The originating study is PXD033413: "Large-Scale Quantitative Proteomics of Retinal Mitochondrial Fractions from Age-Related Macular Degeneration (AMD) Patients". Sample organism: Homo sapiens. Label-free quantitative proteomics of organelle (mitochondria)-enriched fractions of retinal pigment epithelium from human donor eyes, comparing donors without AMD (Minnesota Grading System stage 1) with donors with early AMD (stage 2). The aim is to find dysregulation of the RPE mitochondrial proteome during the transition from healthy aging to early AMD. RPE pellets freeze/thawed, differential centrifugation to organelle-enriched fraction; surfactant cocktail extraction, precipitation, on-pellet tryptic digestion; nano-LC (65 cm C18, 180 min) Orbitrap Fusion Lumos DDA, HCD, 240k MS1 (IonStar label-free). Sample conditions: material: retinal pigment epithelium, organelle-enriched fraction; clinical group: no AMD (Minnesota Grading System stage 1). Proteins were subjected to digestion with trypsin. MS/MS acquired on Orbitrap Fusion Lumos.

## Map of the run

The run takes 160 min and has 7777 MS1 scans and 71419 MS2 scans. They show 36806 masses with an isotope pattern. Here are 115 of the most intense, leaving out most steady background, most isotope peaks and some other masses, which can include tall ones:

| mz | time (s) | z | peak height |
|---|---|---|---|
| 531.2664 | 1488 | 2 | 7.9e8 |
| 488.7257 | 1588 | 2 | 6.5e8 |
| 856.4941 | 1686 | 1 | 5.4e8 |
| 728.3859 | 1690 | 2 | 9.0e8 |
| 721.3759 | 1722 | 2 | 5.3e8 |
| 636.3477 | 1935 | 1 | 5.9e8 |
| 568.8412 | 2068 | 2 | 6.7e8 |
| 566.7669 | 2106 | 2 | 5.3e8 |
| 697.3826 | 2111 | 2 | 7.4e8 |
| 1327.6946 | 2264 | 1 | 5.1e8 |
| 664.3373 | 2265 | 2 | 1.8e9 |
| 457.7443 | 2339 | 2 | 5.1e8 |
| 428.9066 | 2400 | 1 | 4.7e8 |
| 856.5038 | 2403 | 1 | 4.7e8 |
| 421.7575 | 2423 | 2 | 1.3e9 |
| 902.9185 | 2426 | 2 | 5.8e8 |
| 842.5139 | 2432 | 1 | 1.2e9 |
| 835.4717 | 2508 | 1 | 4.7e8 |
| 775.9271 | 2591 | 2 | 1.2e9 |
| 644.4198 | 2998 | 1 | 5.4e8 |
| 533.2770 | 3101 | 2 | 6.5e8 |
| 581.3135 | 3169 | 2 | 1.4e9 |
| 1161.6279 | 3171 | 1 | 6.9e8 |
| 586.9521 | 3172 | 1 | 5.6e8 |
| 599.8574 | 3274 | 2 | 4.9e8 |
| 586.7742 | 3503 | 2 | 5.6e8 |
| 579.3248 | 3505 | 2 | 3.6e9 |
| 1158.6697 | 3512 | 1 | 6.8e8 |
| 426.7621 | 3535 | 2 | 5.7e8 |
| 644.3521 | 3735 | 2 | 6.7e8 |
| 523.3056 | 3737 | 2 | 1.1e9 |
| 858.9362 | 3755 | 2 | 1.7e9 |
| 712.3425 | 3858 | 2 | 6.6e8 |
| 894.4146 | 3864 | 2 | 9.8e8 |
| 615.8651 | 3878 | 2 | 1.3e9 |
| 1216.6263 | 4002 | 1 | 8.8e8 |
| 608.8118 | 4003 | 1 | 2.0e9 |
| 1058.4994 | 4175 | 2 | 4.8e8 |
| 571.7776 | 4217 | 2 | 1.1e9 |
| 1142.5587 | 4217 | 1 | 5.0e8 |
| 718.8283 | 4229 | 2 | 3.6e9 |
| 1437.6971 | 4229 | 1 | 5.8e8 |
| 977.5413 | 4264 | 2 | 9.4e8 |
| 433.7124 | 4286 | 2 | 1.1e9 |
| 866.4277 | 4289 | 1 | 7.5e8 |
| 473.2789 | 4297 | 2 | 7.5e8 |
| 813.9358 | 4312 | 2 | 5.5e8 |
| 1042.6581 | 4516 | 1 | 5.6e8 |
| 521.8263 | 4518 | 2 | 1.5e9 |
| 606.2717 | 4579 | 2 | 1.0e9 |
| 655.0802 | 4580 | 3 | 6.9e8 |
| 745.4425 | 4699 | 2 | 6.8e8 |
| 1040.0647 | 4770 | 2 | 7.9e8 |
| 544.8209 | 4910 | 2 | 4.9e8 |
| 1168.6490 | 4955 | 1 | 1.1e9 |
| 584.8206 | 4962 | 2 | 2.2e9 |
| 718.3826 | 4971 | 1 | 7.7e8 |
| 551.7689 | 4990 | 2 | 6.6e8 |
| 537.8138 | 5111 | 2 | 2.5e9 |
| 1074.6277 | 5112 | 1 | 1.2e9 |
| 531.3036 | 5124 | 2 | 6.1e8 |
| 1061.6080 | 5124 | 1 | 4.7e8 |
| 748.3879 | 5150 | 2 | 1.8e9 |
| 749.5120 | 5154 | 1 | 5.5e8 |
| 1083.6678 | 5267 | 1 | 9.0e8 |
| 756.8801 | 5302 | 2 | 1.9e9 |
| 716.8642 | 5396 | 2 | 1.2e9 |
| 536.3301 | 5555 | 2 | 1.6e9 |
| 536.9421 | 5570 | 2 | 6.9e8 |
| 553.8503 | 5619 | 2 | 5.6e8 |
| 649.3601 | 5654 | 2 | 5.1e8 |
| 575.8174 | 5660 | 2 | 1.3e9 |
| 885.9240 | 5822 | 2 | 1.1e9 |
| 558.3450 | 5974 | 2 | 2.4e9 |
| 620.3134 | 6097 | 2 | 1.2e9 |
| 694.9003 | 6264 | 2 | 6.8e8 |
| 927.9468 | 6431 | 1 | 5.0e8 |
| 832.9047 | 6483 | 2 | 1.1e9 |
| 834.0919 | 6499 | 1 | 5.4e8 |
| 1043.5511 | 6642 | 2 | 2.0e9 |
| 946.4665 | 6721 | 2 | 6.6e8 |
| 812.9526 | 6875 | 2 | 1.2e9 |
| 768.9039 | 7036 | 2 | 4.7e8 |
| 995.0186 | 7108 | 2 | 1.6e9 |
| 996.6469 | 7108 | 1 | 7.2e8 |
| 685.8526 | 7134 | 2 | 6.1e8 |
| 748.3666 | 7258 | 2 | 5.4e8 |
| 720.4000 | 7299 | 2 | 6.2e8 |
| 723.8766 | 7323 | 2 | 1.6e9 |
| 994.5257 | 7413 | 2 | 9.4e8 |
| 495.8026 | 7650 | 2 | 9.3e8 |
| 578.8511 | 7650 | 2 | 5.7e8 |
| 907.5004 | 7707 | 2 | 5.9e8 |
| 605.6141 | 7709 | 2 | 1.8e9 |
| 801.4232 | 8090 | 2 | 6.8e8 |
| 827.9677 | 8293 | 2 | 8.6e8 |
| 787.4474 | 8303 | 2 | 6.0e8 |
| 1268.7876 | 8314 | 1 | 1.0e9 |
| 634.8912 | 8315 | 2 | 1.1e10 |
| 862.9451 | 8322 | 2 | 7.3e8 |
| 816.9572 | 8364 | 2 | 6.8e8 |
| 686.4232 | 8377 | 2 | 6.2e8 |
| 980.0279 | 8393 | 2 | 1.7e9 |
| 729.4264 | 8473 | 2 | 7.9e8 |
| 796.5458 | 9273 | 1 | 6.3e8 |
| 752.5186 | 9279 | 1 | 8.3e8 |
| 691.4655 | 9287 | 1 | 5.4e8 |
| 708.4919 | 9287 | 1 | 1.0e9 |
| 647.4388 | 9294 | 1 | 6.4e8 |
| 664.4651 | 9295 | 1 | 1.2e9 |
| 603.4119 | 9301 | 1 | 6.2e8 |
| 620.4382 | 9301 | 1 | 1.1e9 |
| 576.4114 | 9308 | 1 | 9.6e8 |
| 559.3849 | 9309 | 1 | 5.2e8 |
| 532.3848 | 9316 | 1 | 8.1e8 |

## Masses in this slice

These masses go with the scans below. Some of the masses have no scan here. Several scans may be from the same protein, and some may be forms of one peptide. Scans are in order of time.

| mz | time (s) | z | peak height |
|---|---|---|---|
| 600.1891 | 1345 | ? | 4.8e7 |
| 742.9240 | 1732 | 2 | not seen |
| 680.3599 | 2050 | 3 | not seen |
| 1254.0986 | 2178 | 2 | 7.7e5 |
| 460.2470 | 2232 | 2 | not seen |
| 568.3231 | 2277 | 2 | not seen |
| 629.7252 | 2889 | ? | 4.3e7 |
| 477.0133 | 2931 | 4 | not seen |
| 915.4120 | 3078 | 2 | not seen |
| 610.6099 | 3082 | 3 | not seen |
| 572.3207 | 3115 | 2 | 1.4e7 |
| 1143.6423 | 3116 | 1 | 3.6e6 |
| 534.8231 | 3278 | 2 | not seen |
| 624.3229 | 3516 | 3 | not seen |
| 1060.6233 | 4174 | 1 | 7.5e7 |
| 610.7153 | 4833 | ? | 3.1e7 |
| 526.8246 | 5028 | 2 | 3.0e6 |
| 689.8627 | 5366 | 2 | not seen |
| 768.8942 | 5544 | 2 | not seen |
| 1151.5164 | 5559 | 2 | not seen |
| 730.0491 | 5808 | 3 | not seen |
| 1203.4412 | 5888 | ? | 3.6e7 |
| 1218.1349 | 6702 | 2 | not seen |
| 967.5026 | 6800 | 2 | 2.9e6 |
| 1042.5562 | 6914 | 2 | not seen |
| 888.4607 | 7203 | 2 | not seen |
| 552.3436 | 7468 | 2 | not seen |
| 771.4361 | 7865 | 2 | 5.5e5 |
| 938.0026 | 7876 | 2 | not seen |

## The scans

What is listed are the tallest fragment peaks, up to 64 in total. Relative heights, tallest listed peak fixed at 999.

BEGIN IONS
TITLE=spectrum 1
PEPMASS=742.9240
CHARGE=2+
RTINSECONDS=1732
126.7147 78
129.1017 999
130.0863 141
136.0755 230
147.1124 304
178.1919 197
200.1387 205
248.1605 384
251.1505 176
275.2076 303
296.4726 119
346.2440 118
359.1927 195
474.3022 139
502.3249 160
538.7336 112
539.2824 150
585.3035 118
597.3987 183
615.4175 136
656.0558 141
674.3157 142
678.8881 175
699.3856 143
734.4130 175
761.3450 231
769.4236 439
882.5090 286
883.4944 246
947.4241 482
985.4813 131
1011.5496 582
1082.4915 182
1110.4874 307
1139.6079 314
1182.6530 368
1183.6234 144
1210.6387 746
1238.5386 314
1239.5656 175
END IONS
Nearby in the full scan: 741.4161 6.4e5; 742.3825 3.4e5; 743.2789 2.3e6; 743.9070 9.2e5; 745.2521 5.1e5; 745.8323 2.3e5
Match: RVAEELALEQAKK - 0.99
Protein: MICOS complex subunit MIC19 (CHCHD3, Q9NX63)
Peak annotations: y1-H2O 129.1017; b11 1210.6387; b9 1011.5496; b7 769.4236; a11 1182.6530; b10 1139.6079; y1 147.1124; y2 275.2076; b8 882.5090; precursor-NH3^2 734.4130; y1-NH3 130.0863; y4 474.3022; b5 585.3035; y3 346.2440
Another precursor seems to contribute: SRTEAESWYQTK (2+), giving y2 248.1605; y4 539.2824; b6 674.3157; b7 761.3450; b8 947.4241; b9 1110.4874; b10 1238.5386

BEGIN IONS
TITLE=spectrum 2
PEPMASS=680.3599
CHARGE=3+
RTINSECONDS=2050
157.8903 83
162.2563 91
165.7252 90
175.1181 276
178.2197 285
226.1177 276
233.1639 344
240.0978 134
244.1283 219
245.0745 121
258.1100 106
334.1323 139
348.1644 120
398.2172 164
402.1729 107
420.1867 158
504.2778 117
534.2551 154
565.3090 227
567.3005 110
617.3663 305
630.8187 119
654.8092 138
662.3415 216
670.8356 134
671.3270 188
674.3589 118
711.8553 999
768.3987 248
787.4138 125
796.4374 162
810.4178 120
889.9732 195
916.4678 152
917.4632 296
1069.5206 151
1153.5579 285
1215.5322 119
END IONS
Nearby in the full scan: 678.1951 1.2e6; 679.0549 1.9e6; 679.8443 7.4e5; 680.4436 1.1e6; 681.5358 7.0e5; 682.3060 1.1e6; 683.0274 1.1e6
Match: FLDKLPQQTGDHAGIKDR - 0.90
Protein: Stimulator of interferon genes protein (STING1, Q86WV6)
Peak annotations: y13^2 711.8553; a2 233.1639; b5 617.3663; y1 175.1181; int. PQ 226.1177; y14^2 768.3987; b4-NH3^2 244.1283; y16^2 889.9732; y7 796.4374; y10 1069.5206; y12-NH3^2 654.8092; precursor-H2O^3 674.3589; b4 504.2778

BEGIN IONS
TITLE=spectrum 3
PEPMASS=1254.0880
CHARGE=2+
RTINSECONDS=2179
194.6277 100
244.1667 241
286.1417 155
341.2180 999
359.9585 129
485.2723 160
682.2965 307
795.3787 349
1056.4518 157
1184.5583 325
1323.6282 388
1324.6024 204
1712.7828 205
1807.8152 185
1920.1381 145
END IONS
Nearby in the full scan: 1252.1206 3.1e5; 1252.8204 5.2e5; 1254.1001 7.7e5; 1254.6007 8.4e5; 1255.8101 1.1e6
Match: VGEVC[Carbamidomethyl]HITC[Carbamidomethyl]KPEYAYGSAGSPPK - 0.90
Protein: Peptidyl-prolyl cis-trans isomerase FKBP4 (FKBP4, Q02790)
Peak annotations: y3 341.2180; y13 1323.6282; b7 795.3787; b10 1184.5583; b6 682.2965; y2 244.1667; y16 1712.7828; b15 1807.8152; y5 485.2723; b9 1056.4518; b3 286.1417

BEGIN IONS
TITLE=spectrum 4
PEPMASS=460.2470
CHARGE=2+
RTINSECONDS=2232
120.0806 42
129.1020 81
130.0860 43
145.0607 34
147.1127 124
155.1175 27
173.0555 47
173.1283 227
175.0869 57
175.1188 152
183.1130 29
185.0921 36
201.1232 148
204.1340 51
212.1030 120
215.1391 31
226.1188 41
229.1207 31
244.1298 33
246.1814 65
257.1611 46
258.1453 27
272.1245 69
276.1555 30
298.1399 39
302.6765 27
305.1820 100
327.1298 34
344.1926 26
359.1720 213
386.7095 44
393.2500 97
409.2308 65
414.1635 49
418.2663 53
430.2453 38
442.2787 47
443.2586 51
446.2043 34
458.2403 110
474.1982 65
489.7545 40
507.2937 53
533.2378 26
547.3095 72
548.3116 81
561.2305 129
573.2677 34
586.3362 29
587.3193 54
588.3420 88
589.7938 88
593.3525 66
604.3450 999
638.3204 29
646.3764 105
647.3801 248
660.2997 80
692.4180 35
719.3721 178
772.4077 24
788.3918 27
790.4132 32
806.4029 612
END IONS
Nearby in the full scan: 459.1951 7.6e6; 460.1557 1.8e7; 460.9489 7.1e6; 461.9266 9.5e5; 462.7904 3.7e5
Match: ISDPNFVK - 0.99
Protein: Phosphatidylinositol 4-kinase type 2-alpha (PI4K2A, Q9BTU6)
Peak annotations: y5 604.3450; y7 806.4029; a2 173.1283; int. PNF 359.1720; y6 719.3721; b2 201.1232; y1 147.1127; int. PN 212.1030; int. PNFV 458.2403; y3 393.2500; y1-H2O 129.1020; y2 246.1814; int. DPNF 474.1982; y5-NH3 587.3193; y4 507.2937; int. SDPN 414.1635; y1-NH3 130.0860; immonium F 120.0806; b3-H2O 298.1399; int. DPN 327.1298; b2-H2O 183.1130; y5^2 302.6765; y7-H2O 788.3918
Another precursor seems to contribute: DGVVEITGK (2+), giving b2 173.0555; y2 204.1340; b3 272.1245; y3 305.1820; y4 418.2663; y5 547.3095; y6 646.3764

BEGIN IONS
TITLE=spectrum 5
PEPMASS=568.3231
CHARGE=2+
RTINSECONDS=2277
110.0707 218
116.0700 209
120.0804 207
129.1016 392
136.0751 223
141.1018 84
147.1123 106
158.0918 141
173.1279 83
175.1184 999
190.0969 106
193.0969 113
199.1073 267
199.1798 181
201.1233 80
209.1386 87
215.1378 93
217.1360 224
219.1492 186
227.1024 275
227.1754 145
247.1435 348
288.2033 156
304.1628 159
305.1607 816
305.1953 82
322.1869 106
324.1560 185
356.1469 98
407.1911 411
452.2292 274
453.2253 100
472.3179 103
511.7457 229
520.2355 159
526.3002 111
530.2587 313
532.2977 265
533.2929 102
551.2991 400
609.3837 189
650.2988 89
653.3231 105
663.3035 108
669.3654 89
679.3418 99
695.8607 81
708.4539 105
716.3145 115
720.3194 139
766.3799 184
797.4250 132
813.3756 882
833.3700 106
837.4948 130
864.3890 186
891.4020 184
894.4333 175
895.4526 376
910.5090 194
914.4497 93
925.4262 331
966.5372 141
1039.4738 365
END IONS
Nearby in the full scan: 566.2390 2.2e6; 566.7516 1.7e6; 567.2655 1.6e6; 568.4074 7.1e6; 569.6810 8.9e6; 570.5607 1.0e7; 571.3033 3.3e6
Match: not identified

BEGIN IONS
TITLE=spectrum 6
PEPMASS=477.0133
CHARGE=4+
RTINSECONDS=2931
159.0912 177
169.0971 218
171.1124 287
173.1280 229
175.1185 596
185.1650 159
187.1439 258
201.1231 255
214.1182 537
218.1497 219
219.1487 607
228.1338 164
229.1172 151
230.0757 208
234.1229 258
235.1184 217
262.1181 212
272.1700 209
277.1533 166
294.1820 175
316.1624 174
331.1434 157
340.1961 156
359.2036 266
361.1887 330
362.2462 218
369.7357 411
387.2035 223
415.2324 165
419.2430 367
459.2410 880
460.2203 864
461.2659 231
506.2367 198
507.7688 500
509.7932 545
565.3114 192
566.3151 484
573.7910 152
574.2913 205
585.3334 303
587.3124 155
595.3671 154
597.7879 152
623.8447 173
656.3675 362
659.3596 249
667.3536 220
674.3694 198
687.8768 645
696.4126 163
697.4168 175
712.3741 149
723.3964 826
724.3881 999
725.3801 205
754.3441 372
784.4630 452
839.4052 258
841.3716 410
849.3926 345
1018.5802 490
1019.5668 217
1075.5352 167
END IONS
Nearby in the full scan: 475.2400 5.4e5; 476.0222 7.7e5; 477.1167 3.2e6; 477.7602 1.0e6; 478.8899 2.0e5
Match: VNFVAGAVEPHKAPALER - 0.99
Protein: V-type proton ATPase 116 kDa subunit a 3 (TCIRG1, Q13488)
Peak annotations: y14^2 723.3964; y13^2 687.8768; y1 175.1185; y9^2 509.7932; b2 214.1182; y9 1018.5802; y7 784.4630; y6 656.3675; b3 361.1887; y5 585.3334; b7 659.3596; y8^2 461.2659; y10-H2O^2 565.3114; y11^2 623.8447; int. VAG 228.1338; y9^3 340.1961
Another precursor seems to contribute: NDGTFLMR (2+), giving b2 230.0757; y3 419.2430; y4 566.3151; y5 667.3536; y7 839.4052

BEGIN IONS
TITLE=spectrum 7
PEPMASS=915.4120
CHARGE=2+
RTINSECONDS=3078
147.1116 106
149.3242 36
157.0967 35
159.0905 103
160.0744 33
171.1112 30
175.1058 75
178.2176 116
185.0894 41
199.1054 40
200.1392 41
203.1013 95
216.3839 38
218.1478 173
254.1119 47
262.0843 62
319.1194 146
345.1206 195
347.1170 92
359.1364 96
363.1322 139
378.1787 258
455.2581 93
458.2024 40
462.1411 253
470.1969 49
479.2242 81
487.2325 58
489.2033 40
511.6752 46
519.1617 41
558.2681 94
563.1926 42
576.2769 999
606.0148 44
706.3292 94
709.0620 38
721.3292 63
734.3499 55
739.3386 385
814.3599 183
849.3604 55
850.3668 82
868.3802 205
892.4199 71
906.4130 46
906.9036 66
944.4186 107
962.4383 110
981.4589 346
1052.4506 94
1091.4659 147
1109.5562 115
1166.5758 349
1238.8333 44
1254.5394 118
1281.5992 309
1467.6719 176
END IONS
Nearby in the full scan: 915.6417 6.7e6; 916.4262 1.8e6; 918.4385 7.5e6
Match: TTC[Carbamidomethyl]WDGKLEYPTC[Carbamidomethyl]AK - 0.99
Protein: Complement factor H (CFH, P08603) (or a close relative)
Peak annotations: y5 576.2769; y6 739.3386; y10 1166.5758; y8 981.4589; y11 1281.5992; y3 378.1787; int. C[Carbamidomethyl]WD 462.1411; y7 868.3802; b3-H2O 345.1206; y13^2 814.3599; y12 1467.6719; y2 218.1478; b9 1091.4659; int. C[Carbamidomethyl]W-CO 319.1194; b3 363.1322; b10 1254.5394; y9 1109.5562; b8 962.4383; b8-H2O 944.4186; y1 147.1116; immonium W 159.0905; int. PTC[Carbamidomethyl] 359.1364; b2 203.1013; y5-H2O 558.2681; int. C[Carbamidomethyl]W 347.1170; y7-H2O 850.3668; y4 479.2242; a2 175.1058; precursor-NH3^2 906.9036; y6-H2O 721.3292; int. TC[Carbamidomethyl] 262.0843; b7 849.3604; y12^2 734.3499; precursor-H2O^2 906.4130; y2-H2O 200.1392; int. C[Carbamidomethyl]WDG 519.1617; b2-H2O 185.0894; int. PT 199.1054; int. PT-CO 171.1112

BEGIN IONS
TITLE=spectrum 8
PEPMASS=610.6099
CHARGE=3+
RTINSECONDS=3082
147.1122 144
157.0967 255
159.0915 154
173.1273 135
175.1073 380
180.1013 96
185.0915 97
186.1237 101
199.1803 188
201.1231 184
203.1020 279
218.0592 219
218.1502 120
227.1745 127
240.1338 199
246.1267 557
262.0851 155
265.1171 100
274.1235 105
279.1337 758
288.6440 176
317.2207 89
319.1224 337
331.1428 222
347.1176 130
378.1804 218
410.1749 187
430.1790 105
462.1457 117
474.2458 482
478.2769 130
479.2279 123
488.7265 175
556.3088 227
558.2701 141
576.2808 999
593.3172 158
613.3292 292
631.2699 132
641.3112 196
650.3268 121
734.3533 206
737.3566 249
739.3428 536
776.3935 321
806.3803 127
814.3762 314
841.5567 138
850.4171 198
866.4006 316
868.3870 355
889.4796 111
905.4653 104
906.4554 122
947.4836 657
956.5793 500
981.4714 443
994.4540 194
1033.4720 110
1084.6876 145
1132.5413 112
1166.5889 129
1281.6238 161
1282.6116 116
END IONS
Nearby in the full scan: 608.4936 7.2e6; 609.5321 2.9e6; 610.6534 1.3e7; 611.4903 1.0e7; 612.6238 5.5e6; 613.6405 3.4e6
Same neutral mass as scan 7, at another charge and at about the same time. Shared peaks include that scan's y4, y5, y6, y7, y8, y10, y11 and y12^2.
Match: TTC[Carbamidomethyl]WDGKLEYPTC[Carbamidomethyl]AK - 0.99
Protein: Complement factor H (CFH, P08603) (or a close relative)
Peak annotations: y5 576.2808; y6 739.3428; y8 981.4714; a2 175.1073; y7 868.3870; b2 203.1020; y3 378.1804; y12^2 734.3533; y11^2 641.3112; y2-NH3 201.1231; y5^2 288.6440; y11 1281.6238; immonium W 159.0915; y1 147.1122; y5-H2O 558.2701; y10 1166.5889; y4 479.2279; y2 218.1502; int. C[Carbamidomethyl]WD 462.1457; int. PTC[Carbamidomethyl]A 430.1790; b2-H2O 185.0915

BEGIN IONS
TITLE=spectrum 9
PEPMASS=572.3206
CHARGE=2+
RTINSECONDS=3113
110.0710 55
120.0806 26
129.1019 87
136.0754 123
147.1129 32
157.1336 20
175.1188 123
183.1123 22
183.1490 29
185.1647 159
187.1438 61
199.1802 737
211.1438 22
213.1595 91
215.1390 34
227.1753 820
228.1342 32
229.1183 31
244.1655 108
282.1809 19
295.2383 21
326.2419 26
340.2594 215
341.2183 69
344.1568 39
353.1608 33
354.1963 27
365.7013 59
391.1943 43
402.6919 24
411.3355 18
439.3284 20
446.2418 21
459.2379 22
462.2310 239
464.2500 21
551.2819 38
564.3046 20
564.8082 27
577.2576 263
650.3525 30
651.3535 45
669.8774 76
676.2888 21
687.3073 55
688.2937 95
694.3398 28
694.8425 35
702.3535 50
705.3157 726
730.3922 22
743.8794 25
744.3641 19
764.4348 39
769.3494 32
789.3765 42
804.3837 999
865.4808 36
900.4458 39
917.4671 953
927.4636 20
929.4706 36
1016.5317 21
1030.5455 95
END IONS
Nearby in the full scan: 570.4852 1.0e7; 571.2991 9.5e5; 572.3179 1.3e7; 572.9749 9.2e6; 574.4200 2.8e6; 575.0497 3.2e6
Match: LLIVQDASER - 0.99
Protein: STARD3 N-terminal-like protein (STARD3NL, O95772)
Peak annotations: y7 804.3837; y8 917.4671; b2 227.1753; a2 199.1802; y6 705.3157; y5 577.2576; y4 462.2310; b3 340.2594; int. IV-CO 185.1647; y1 175.1188; y9 1030.5455; y6-NH3 688.2937; int. IV 213.1595; int. IVQ 341.2183; y6-H2O 687.3073; y3 391.1943; y8-NH3 900.4458; y6-H2O^2 344.1568; y6^2 353.1608; int. VQ 228.1342; int. LIV 326.2419; y7^2 402.6919; y8^2 459.2379; b4 439.3284; a4 411.3355

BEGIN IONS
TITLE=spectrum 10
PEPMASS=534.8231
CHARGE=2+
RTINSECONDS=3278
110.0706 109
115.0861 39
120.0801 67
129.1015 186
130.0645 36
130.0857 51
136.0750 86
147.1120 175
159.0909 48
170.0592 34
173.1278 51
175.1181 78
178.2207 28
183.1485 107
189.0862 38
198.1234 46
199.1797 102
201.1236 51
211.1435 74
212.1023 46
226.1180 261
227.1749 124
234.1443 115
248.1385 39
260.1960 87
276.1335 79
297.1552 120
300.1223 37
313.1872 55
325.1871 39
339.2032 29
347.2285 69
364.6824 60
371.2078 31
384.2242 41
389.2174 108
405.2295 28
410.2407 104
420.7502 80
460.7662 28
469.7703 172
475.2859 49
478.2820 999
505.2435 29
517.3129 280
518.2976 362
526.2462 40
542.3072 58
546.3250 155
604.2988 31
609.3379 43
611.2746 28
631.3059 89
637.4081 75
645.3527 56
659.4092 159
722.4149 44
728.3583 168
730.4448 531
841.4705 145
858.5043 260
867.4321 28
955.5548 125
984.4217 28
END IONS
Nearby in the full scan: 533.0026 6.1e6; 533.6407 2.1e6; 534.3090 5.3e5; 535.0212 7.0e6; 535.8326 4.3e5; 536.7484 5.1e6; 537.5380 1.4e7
Match: IPQAIAQLSK - 0.99
Protein: NADH dehydrogenase [ubiquinone] 1 alpha subcomplex subunit 9, mitochondrial (NDUFA9, Q16795)
Peak annotations: y9^2 478.2820; y7 730.4448; int. PQ 226.1180; y8 858.5043; y1-H2O 129.1015; y1 147.1120; y9-NH3^2 469.7703; y6 659.4092; y5 546.3250; y8-NH3 841.4705; y9 955.5548; int. PQA 297.1552; y2 234.1443; a2 183.1485; b4 410.2407; y8-H2O^2 420.7502; b2 211.1435; y3 347.2285; int. QAI 313.1872; y1-NH3 130.0857; int. LS 201.1236; int. LS-CO 173.1278; y4 475.2859; int. PQ-CO 198.1234; b7 722.4149; int. PQAIAQ 609.3379; int. QAIA 384.2242; b3 339.2032

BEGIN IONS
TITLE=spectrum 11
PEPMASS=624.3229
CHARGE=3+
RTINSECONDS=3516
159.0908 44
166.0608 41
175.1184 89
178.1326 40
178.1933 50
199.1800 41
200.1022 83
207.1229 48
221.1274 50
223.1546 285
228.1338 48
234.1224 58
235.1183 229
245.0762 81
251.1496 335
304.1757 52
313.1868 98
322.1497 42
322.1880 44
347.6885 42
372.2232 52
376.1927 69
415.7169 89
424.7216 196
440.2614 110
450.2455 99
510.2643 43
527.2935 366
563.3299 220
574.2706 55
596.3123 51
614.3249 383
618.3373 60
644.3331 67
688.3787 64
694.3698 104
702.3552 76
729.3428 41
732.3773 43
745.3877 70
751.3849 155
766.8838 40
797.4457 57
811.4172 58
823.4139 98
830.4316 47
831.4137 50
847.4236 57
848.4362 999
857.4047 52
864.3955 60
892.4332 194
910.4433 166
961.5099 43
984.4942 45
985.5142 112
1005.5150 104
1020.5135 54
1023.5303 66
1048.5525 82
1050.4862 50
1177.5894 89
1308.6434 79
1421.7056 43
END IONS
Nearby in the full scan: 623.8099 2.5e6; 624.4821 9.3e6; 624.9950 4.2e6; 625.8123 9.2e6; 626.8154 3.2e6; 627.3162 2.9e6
Match: HLAQLMESIPHSPGPTR - 0.99
Protein: Glutaminyl-peptide cyclotransferase-like protein (QPCTL, Q9NXS2)
Peak annotations: y8 848.4362; y6 614.3249; y5 527.2935; b2 251.1496; a2 223.1546; int. PH 235.1183; b5 563.3299; y8^2 424.7216; b8-H2O 892.4332; b8 910.4433; y7 751.3849; b6 694.3698; b9-H2O 1005.5150; b4 450.2455; int. LAQ 313.1868; b7 823.4139; y8-H2O^2 415.7169; y1 175.1184; y11 1177.5894; int. AQ 200.1022; y10 1048.5525; y12 1308.6434; y13-H2O^2 702.3552; y7^2 376.1927; b9 1023.5303; b3-H2O 304.1757; y6-H2O 596.3123; y8-NH3 831.4137; int. PH-CO 207.1229; y8-H2O 830.4316; b3 322.1880; y5-NH3 510.2643; y13 1421.7056; b6^2 347.6885; int. PHS 322.1497; y14-NH3^2 766.8838

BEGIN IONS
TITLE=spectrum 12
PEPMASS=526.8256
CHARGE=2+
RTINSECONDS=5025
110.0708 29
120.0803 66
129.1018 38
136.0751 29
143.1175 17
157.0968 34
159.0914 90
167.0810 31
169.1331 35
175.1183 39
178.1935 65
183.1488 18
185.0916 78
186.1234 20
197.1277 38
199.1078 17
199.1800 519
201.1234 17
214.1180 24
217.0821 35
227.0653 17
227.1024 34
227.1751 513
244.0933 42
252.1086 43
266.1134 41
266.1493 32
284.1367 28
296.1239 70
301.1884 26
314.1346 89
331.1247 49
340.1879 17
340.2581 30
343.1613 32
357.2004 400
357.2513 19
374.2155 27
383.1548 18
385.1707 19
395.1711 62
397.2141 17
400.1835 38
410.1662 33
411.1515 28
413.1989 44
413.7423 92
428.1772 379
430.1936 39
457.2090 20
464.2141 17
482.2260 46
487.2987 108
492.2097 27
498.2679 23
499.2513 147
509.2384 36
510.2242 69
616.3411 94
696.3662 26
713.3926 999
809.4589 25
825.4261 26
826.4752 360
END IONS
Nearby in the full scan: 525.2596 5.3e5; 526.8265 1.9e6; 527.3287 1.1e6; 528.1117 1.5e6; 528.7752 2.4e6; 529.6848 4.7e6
Match: LILPELQAR - 0.99
Protein: Stimulator of interferon genes protein (STING1, Q86WV6)
Peak annotations: y6 713.3926; a2 199.1800; b2 227.1751; y6^2 357.2004; y7 826.4752; y4 487.2987; y5 616.3411; y7^2 413.7423; y1 175.1183; int. PE 227.1024; b3 340.2581; y3 374.2155; y6-NH3 696.3662; int. PE-CO 199.1078; int. LPE 340.1879

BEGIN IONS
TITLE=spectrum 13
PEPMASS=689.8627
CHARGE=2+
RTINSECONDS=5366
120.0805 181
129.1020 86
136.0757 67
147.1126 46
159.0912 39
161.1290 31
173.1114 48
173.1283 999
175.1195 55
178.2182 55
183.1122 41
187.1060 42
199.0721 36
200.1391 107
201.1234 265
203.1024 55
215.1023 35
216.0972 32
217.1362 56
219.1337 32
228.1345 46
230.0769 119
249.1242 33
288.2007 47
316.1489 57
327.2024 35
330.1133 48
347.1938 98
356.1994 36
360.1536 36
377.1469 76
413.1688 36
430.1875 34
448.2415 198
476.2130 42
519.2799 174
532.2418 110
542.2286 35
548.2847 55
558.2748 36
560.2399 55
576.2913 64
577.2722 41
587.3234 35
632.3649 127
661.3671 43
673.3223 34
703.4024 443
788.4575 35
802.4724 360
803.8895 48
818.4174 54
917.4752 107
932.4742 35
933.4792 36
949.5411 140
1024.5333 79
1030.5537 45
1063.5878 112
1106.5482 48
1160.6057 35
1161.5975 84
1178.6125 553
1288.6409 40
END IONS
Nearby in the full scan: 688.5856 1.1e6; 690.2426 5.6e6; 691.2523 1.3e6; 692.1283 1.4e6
Match: TVDNFVALATGE[Methyl]K - 0.85
Protein: Peptidyl-prolyl cis-trans isomerase B (PPIB, P23284)
Peak annotations: a2 173.1283; y11 1178.6125; y7 703.4024; y8 802.4724; b2 201.1234; y4 448.2415; immonium F 120.0805; y5 519.2799; y9 949.5411; y6 632.3649; int. DN 230.0769; y10 1063.5878; y3 347.1938; y1-H2O 129.1020; y11-NH3 1161.5975; int. DNF 377.1469; b3 316.1489; b5-NH3 560.2399; y1 147.1126; int. VDNF 476.2130; b2-H2O 183.1122; b5 577.2722; b4-NH3 413.1688; int. VD 215.1023; y11-H2O 1160.6057

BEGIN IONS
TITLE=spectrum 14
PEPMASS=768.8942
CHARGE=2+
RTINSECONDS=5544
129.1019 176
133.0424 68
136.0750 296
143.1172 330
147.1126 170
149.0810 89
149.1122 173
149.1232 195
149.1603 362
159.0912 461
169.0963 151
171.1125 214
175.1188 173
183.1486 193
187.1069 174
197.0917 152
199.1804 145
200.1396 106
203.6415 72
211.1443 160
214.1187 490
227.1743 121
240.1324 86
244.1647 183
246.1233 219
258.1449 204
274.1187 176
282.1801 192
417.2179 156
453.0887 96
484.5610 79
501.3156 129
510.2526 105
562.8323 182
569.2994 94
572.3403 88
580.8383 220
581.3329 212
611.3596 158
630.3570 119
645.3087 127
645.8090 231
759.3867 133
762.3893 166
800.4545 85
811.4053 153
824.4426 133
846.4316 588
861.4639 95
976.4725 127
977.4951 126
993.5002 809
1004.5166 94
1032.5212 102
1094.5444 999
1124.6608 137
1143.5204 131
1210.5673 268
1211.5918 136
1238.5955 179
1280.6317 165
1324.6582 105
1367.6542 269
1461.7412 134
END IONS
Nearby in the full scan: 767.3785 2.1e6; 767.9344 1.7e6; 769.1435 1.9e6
Match: unassigned
Several fragments fit a peptide of similar m/z: AVSWTFSEENVIR (2+), giving b2 171.1125; y1 175.1188; b3 258.1449; y4 501.3156; y5 630.3570; y7 846.4316; y8 993.5002; y9 1094.5444; y10 1280.6317; y11 1367.6542

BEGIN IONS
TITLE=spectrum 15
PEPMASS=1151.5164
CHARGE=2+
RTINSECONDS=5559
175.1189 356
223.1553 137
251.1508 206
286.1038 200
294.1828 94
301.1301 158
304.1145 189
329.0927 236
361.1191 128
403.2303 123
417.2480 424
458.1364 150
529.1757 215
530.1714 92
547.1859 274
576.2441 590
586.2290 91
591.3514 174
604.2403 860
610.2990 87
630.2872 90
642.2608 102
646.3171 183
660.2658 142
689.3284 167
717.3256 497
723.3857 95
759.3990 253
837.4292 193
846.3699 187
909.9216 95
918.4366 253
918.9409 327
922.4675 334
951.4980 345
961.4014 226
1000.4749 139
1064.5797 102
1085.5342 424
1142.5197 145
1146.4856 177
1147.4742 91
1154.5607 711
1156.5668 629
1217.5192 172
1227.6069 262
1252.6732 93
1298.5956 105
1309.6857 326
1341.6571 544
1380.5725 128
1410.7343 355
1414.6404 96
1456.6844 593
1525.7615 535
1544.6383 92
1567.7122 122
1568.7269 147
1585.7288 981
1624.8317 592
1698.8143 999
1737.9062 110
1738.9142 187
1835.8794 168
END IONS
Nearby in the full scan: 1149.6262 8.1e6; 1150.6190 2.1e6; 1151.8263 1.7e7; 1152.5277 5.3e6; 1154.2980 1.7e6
Match: SSEYHLEDNAAYYLNDLER - 0.99
Protein: Guanine nucleotide-binding protein G(z) subunit alpha (GNAZ, P19086)
Peak annotations: y14 1698.8143; y13 1585.7288; b5 604.2403; y9 1156.5668; y12 1456.6844; a5 576.2441; y11 1341.6571; b6 717.3256; y8 1085.5342; y3 417.2480; y1 175.1189; y7 922.4675; y15^2 isotope 918.9409; y10 1227.6069; y6 759.3990; y15^2 918.4366; b8 961.4014; int. HL 251.1508; b3-H2O 286.1038; b3 304.1145; b7 846.3699; y5 646.3171; b10 1146.4856; b11 1217.5192; y15 1835.8794; a6 689.3284; int. YH 301.1301; y13-NH3 1568.7269; precursor-H2O^2 1142.5197; int. HL-CO 223.1553; b12 1380.5725; y13-H2O 1567.7122; y15-NH3^2 909.9216; b5-H2O 586.2290

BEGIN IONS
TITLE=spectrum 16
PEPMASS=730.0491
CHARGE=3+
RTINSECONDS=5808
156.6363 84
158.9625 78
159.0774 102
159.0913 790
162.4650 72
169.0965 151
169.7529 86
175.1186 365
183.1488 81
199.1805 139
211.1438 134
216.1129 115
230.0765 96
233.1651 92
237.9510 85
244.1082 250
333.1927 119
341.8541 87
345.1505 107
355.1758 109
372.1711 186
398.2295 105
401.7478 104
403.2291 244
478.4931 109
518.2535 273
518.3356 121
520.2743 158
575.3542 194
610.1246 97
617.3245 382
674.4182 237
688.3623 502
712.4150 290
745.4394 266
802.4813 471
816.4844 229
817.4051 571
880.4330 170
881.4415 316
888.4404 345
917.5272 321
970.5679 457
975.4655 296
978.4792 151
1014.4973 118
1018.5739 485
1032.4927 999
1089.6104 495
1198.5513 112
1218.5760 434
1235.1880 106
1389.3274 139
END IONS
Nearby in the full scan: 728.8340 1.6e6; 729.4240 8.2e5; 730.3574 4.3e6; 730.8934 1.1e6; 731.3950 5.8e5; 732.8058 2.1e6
Match: KYLLGVQPAWGSAEAVDIDR - 0.99
Protein: Mitochondrial-processing peptidase subunit alpha (PMPCA, Q10713)
Peak annotations: y10 1032.4927; immonium W 159.0913; y7 817.4051; y6 688.3623; b7 802.4813; b9 970.5679; y11 1218.5760; y5 617.3245; y1 175.1186; y8 888.4404; y9 975.4655; y4 518.2535; y3 403.2291; b6 674.4182; b5 575.3542; int. PA 169.0965; b4 518.3356; int. PAW 355.1758; b7^2 401.7478; int. SA 159.0774
Another precursor seems to contribute: GWQATTAGLDLSLK (2+), giving b2 244.1082; y7 745.4394; y8 816.4844; y9 917.5272; y10 1018.5739; y11 1089.6104

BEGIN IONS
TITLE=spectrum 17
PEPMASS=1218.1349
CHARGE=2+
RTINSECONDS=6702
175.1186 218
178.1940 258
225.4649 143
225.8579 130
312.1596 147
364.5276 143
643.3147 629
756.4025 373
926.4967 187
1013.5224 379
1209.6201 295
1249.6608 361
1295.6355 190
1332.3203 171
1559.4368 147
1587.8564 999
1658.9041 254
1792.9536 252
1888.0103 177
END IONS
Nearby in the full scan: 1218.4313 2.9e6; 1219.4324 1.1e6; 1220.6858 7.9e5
Match: SINGELYAPLQHVSAVLPGGAADR - 0.90
Protein: Sorting nexin-27 (SNX27, Q96L92)
Peak annotations: y16 1587.8564; y7 643.3147; y8 756.4025; y13 1249.6608; precursor-NH3^2 1209.6201; y17 1658.9041; b17 1792.9536; y1 175.1186; y10 926.4967

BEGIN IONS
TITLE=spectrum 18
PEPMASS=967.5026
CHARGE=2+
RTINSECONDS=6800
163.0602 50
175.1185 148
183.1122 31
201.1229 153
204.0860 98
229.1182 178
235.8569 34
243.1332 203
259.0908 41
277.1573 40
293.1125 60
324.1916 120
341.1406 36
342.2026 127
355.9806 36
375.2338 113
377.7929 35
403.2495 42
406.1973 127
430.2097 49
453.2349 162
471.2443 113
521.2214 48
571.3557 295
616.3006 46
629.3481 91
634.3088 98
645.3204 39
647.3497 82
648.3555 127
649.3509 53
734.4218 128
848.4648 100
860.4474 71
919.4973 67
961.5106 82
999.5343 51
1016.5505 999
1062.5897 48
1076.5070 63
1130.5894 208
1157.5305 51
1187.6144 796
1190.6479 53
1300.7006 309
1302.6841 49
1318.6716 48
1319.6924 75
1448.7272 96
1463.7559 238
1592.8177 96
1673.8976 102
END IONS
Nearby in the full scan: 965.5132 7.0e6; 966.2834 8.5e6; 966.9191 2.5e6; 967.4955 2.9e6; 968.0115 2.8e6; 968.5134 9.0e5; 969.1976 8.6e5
Match: EVLEYLGNPANYPVSIR - 0.99
Protein: Trafficking protein particle complex subunit 4 (TRAPPC4, Q9Y296)
Peak annotations: y9 1016.5505; y11 1187.6144; y12 1300.7006; y5 571.3557; y13 1463.7559; y10 1130.5894; int. LE 243.1332; b2 229.1182; b4-H2O 453.2349; a2 201.1229; y1 175.1185; y6 734.4218; b3 342.2026; int. LEY 406.1973; b3-H2O 324.1916; b4 471.2443; y3 375.2338; y7 848.4648; b5 634.3088; y14 1592.8177; y8 919.4973; int. EY 293.1125; y9-NH3 999.5343; b5-H2O 616.3006

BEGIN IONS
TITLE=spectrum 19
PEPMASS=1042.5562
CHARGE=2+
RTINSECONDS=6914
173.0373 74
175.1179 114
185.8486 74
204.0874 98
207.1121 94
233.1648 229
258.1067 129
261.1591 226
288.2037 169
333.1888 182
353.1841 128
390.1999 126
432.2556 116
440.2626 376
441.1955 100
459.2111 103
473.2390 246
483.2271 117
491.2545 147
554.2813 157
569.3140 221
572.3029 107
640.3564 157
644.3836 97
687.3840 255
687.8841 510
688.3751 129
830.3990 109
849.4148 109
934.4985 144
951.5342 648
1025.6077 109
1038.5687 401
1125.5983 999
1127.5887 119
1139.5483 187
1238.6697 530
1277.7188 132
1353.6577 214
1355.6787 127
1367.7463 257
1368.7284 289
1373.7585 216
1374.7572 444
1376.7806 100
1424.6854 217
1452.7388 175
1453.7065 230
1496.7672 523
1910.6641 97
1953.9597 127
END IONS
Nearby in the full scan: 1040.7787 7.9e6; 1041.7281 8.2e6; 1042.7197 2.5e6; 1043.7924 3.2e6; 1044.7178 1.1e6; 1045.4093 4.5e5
Match: unidentified
Several fragments fit a peptide of similar m/z: LFETVEELSSPLTAHVTGR (2+), giving y1 175.1179; b2 261.1591; y3 333.1888; b3 390.1999; y4 432.2556; y5 569.3140; y6 640.3564; y9 951.5342; y10 1038.5687; y11 1125.5983; y14 1496.7672

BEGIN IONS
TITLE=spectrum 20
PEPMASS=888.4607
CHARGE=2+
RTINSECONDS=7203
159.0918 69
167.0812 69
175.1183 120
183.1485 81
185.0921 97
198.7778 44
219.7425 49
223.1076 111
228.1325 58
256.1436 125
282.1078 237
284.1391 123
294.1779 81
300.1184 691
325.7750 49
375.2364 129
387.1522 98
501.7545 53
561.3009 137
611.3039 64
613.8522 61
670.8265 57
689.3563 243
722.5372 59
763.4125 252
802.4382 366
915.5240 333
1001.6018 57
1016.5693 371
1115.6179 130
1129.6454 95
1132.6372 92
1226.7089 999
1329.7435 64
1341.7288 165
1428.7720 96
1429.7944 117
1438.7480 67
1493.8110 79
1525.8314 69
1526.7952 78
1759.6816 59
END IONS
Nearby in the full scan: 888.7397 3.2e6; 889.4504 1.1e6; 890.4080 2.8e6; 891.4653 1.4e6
Match: YSPSDPLTLLQADTVR - 0.99
Protein: Sulfhydryl oxidase 1 (QSOX1, O00391)
Peak annotations: y11 1226.7089; int. PSD 300.1184; y9 1016.5693; y7 802.4382; y8 915.5240; y14^2 763.4125; y6 689.3563; int. PSD-H2O 282.1078; y12 1341.7288; y5 561.3009; y3 375.2364; y1 175.1183; a2 223.1076; int. SPSD 387.1522; int. SP 185.0921; y13 1428.7720; y10 1129.6454; y14 1525.8314; int. SP-H2O 167.0812; int. PSDPLT 611.3039; y11^2 613.8522

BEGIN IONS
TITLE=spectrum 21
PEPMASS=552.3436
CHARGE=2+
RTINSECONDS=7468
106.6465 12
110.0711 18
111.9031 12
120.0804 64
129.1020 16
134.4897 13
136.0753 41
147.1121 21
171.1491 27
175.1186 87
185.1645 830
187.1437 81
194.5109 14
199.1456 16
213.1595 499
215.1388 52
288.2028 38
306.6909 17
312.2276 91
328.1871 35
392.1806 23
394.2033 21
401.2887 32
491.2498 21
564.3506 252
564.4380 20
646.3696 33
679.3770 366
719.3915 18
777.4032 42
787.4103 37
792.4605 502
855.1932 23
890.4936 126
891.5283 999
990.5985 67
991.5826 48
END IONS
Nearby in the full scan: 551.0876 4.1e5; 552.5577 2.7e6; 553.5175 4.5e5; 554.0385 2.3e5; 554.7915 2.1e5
Match: LVVLDYIIR - 0.99
Protein: Phosphatidylinositol 4-kinase type 2-alpha (PI4K2A, Q9BTU6)
Peak annotations: y7 891.5283; a2 185.1645; y6 792.4605; b2 213.1595; y5 679.3770; y4 564.3506; b3 312.2276; y1 175.1186; y8 990.5985; immonium Y 136.0753; y2 288.2028; int. VLD 328.1871; y3 401.2887; int. VV-CO 171.1491; int. LDY 392.1806; int. VLDY 491.2498; int. VV 199.1456

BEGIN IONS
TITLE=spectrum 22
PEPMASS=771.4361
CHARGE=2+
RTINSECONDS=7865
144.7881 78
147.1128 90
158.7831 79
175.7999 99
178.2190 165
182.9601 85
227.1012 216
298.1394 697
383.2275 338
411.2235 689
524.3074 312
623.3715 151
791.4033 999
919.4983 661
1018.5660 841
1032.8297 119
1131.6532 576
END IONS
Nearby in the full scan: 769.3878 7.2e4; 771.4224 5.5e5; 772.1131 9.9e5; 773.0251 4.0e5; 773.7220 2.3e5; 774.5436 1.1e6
Match: PEAIIVKPSDIFGR - 0.90
Protein: NADH dehydrogenase [ubiquinone] 1 alpha subcomplex subunit 9, mitochondrial (NDUFA9, Q16795)
Peak annotations: y7 791.4033; y9 1018.5660; b3 298.1394; b4 411.2235; y8 919.4983; y10 1131.6532; a4 383.2275; b5 524.3074; b2 227.1012; b6 623.3715

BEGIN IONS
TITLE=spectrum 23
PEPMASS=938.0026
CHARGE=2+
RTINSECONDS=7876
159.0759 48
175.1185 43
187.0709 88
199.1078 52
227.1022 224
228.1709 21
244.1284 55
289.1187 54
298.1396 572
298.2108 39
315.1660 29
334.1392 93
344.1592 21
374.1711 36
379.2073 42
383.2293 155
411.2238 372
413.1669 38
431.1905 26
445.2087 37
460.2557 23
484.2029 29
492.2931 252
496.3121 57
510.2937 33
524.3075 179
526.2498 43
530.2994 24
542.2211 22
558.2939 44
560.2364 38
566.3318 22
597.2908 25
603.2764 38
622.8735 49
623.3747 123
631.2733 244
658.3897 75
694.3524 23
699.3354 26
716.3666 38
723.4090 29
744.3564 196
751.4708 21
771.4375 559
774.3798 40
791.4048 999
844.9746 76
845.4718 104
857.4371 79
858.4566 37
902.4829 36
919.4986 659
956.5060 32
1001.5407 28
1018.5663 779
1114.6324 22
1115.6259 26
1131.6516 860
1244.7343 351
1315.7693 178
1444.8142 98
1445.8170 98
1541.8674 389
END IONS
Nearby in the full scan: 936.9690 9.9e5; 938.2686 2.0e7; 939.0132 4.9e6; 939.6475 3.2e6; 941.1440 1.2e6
Relative to scan 22, this peptide measures about 333.13 Da heavier. The peaks in common include scan 22's y7, y8, y9 and y10. Moved by the same mass: that scan's b2 to 560.2364 (b5 here), b3 to 631.2733 (b6 here), b4 to 744.3564 (b7 here), b5 to 857.4371 (b8 here), b6 to 956.5060 (b9 here).
Match: DAFPEAIIVKPSDIFGR - 0.99
Protein: NADH dehydrogenase [ubiquinone] 1 alpha subcomplex subunit 9, mitochondrial (NDUFA9, Q16795)
Peak annotations: y7 791.4048; y10 1131.6516; y9 1018.5663; y8 919.4986; int. PEA 298.1396; y14^2 771.4375; y14 1541.8674; int. PEAI 411.2238; y11 1244.7343; y4 492.2931; b6 631.2733; int. PE 227.1022; b7 744.3564; int. PEAII 524.3075; y12 1315.7693; int. PEAIIV 623.3747; y15^2 isotope 845.4718; y13 isotope 1445.8170; y13 1444.8142; b3 334.1392; b2 187.0709; b8 857.4371; y15^2 844.9746; y12^2 658.3897; int. PE-CO 199.1078; y11^2 622.8735; a2 159.0759; y1 175.1185; y3 379.2073; y7-NH3 774.3798; int. AII 298.2108; b5 560.2364; a6 603.2764; int. AFPE 445.2087; int. FPE 374.1711; b9 956.5060; y9-NH3 1001.5407; b4 431.1905; y8^2 460.2557; y6 694.3524; y10-NH3 1114.6324; y10^2 566.3318; b5-H2O 542.2211; int. VK 228.1709

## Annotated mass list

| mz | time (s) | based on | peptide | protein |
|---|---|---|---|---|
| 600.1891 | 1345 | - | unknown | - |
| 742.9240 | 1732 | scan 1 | RVAEELALEQAKK | CHCHD3 |
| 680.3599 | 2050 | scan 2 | FLDKLPQQTGDHAGIKDR | STING1 |
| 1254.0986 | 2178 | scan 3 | VGEVC[Carbamidomethyl]HITC[Carbamidomethyl]KPEYAYGSAGSPPK | FKBP4 |
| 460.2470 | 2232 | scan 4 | ISDPNFVK | PI4K2A |
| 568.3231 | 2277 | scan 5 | unknown | - |
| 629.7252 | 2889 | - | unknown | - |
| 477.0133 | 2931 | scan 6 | VNFVAGAVEPHKAPALER | TCIRG1 |
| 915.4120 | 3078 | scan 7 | TTC[Carbamidomethyl]WDGKLEYPTC[Carbamidomethyl]AK | CFH (or a close relative) |
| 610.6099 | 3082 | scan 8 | TTC[Carbamidomethyl]WDGKLEYPTC[Carbamidomethyl]AK | CFH (or a close relative) |
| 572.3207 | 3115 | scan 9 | LLIVQDASER | STARD3NL |
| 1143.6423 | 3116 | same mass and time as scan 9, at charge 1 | LLIVQDASER | STARD3NL |
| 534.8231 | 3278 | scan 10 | IPQAIAQLSK | NDUFA9 |
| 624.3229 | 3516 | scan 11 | HLAQLMESIPHSPGPTR | QPCTL |
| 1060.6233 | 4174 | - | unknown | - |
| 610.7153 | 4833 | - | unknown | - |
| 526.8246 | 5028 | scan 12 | LILPELQAR | STING1 |
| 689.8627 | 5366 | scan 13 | TVDNFVALATGE[Methyl]K | PPIB |
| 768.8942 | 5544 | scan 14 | unknown | - |
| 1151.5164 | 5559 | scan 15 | SSEYHLEDNAAYYLNDLER | GNAZ |
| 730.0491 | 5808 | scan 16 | KYLLGVQPAWGSAEAVDIDR | PMPCA |
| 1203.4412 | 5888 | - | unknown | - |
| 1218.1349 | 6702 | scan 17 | SINGELYAPLQHVSAVLPGGAADR | SNX27 |
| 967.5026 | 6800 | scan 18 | EVLEYLGNPANYPVSIR | TRAPPC4 |
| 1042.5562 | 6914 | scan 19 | unknown | - |
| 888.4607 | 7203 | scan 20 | YSPSDPLTLLQADTVR | QSOX1 |
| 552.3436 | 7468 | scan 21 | LVVLDYIIR | PI4K2A |
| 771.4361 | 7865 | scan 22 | PEAIIVKPSDIFGR | NDUFA9 |
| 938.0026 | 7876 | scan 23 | DAFPEAIIVKPSDIFGR | NDUFA9 |

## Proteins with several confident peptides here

- Scans 2 and 12: 2 peptides of Stimulator of interferon genes protein (STING1, Q86WV6). These scans cover residues 170-178 and 221-238 of its 379 residues.
- Scans 4 and 21: 2 peptides of Phosphatidylinositol 4-kinase type 2-alpha (PI4K2A, Q9BTU6). These scans cover residues 297-305 and 388-395 of its 479 residues.
- Scans 10, 22 and 23: 3 peptides of NADH dehydrogenase [ubiquinone] 1 alpha subcomplex subunit 9, mitochondrial (NDUFA9, Q16795). These scans cover residues 148-157 and 193-209 of its 377 residues.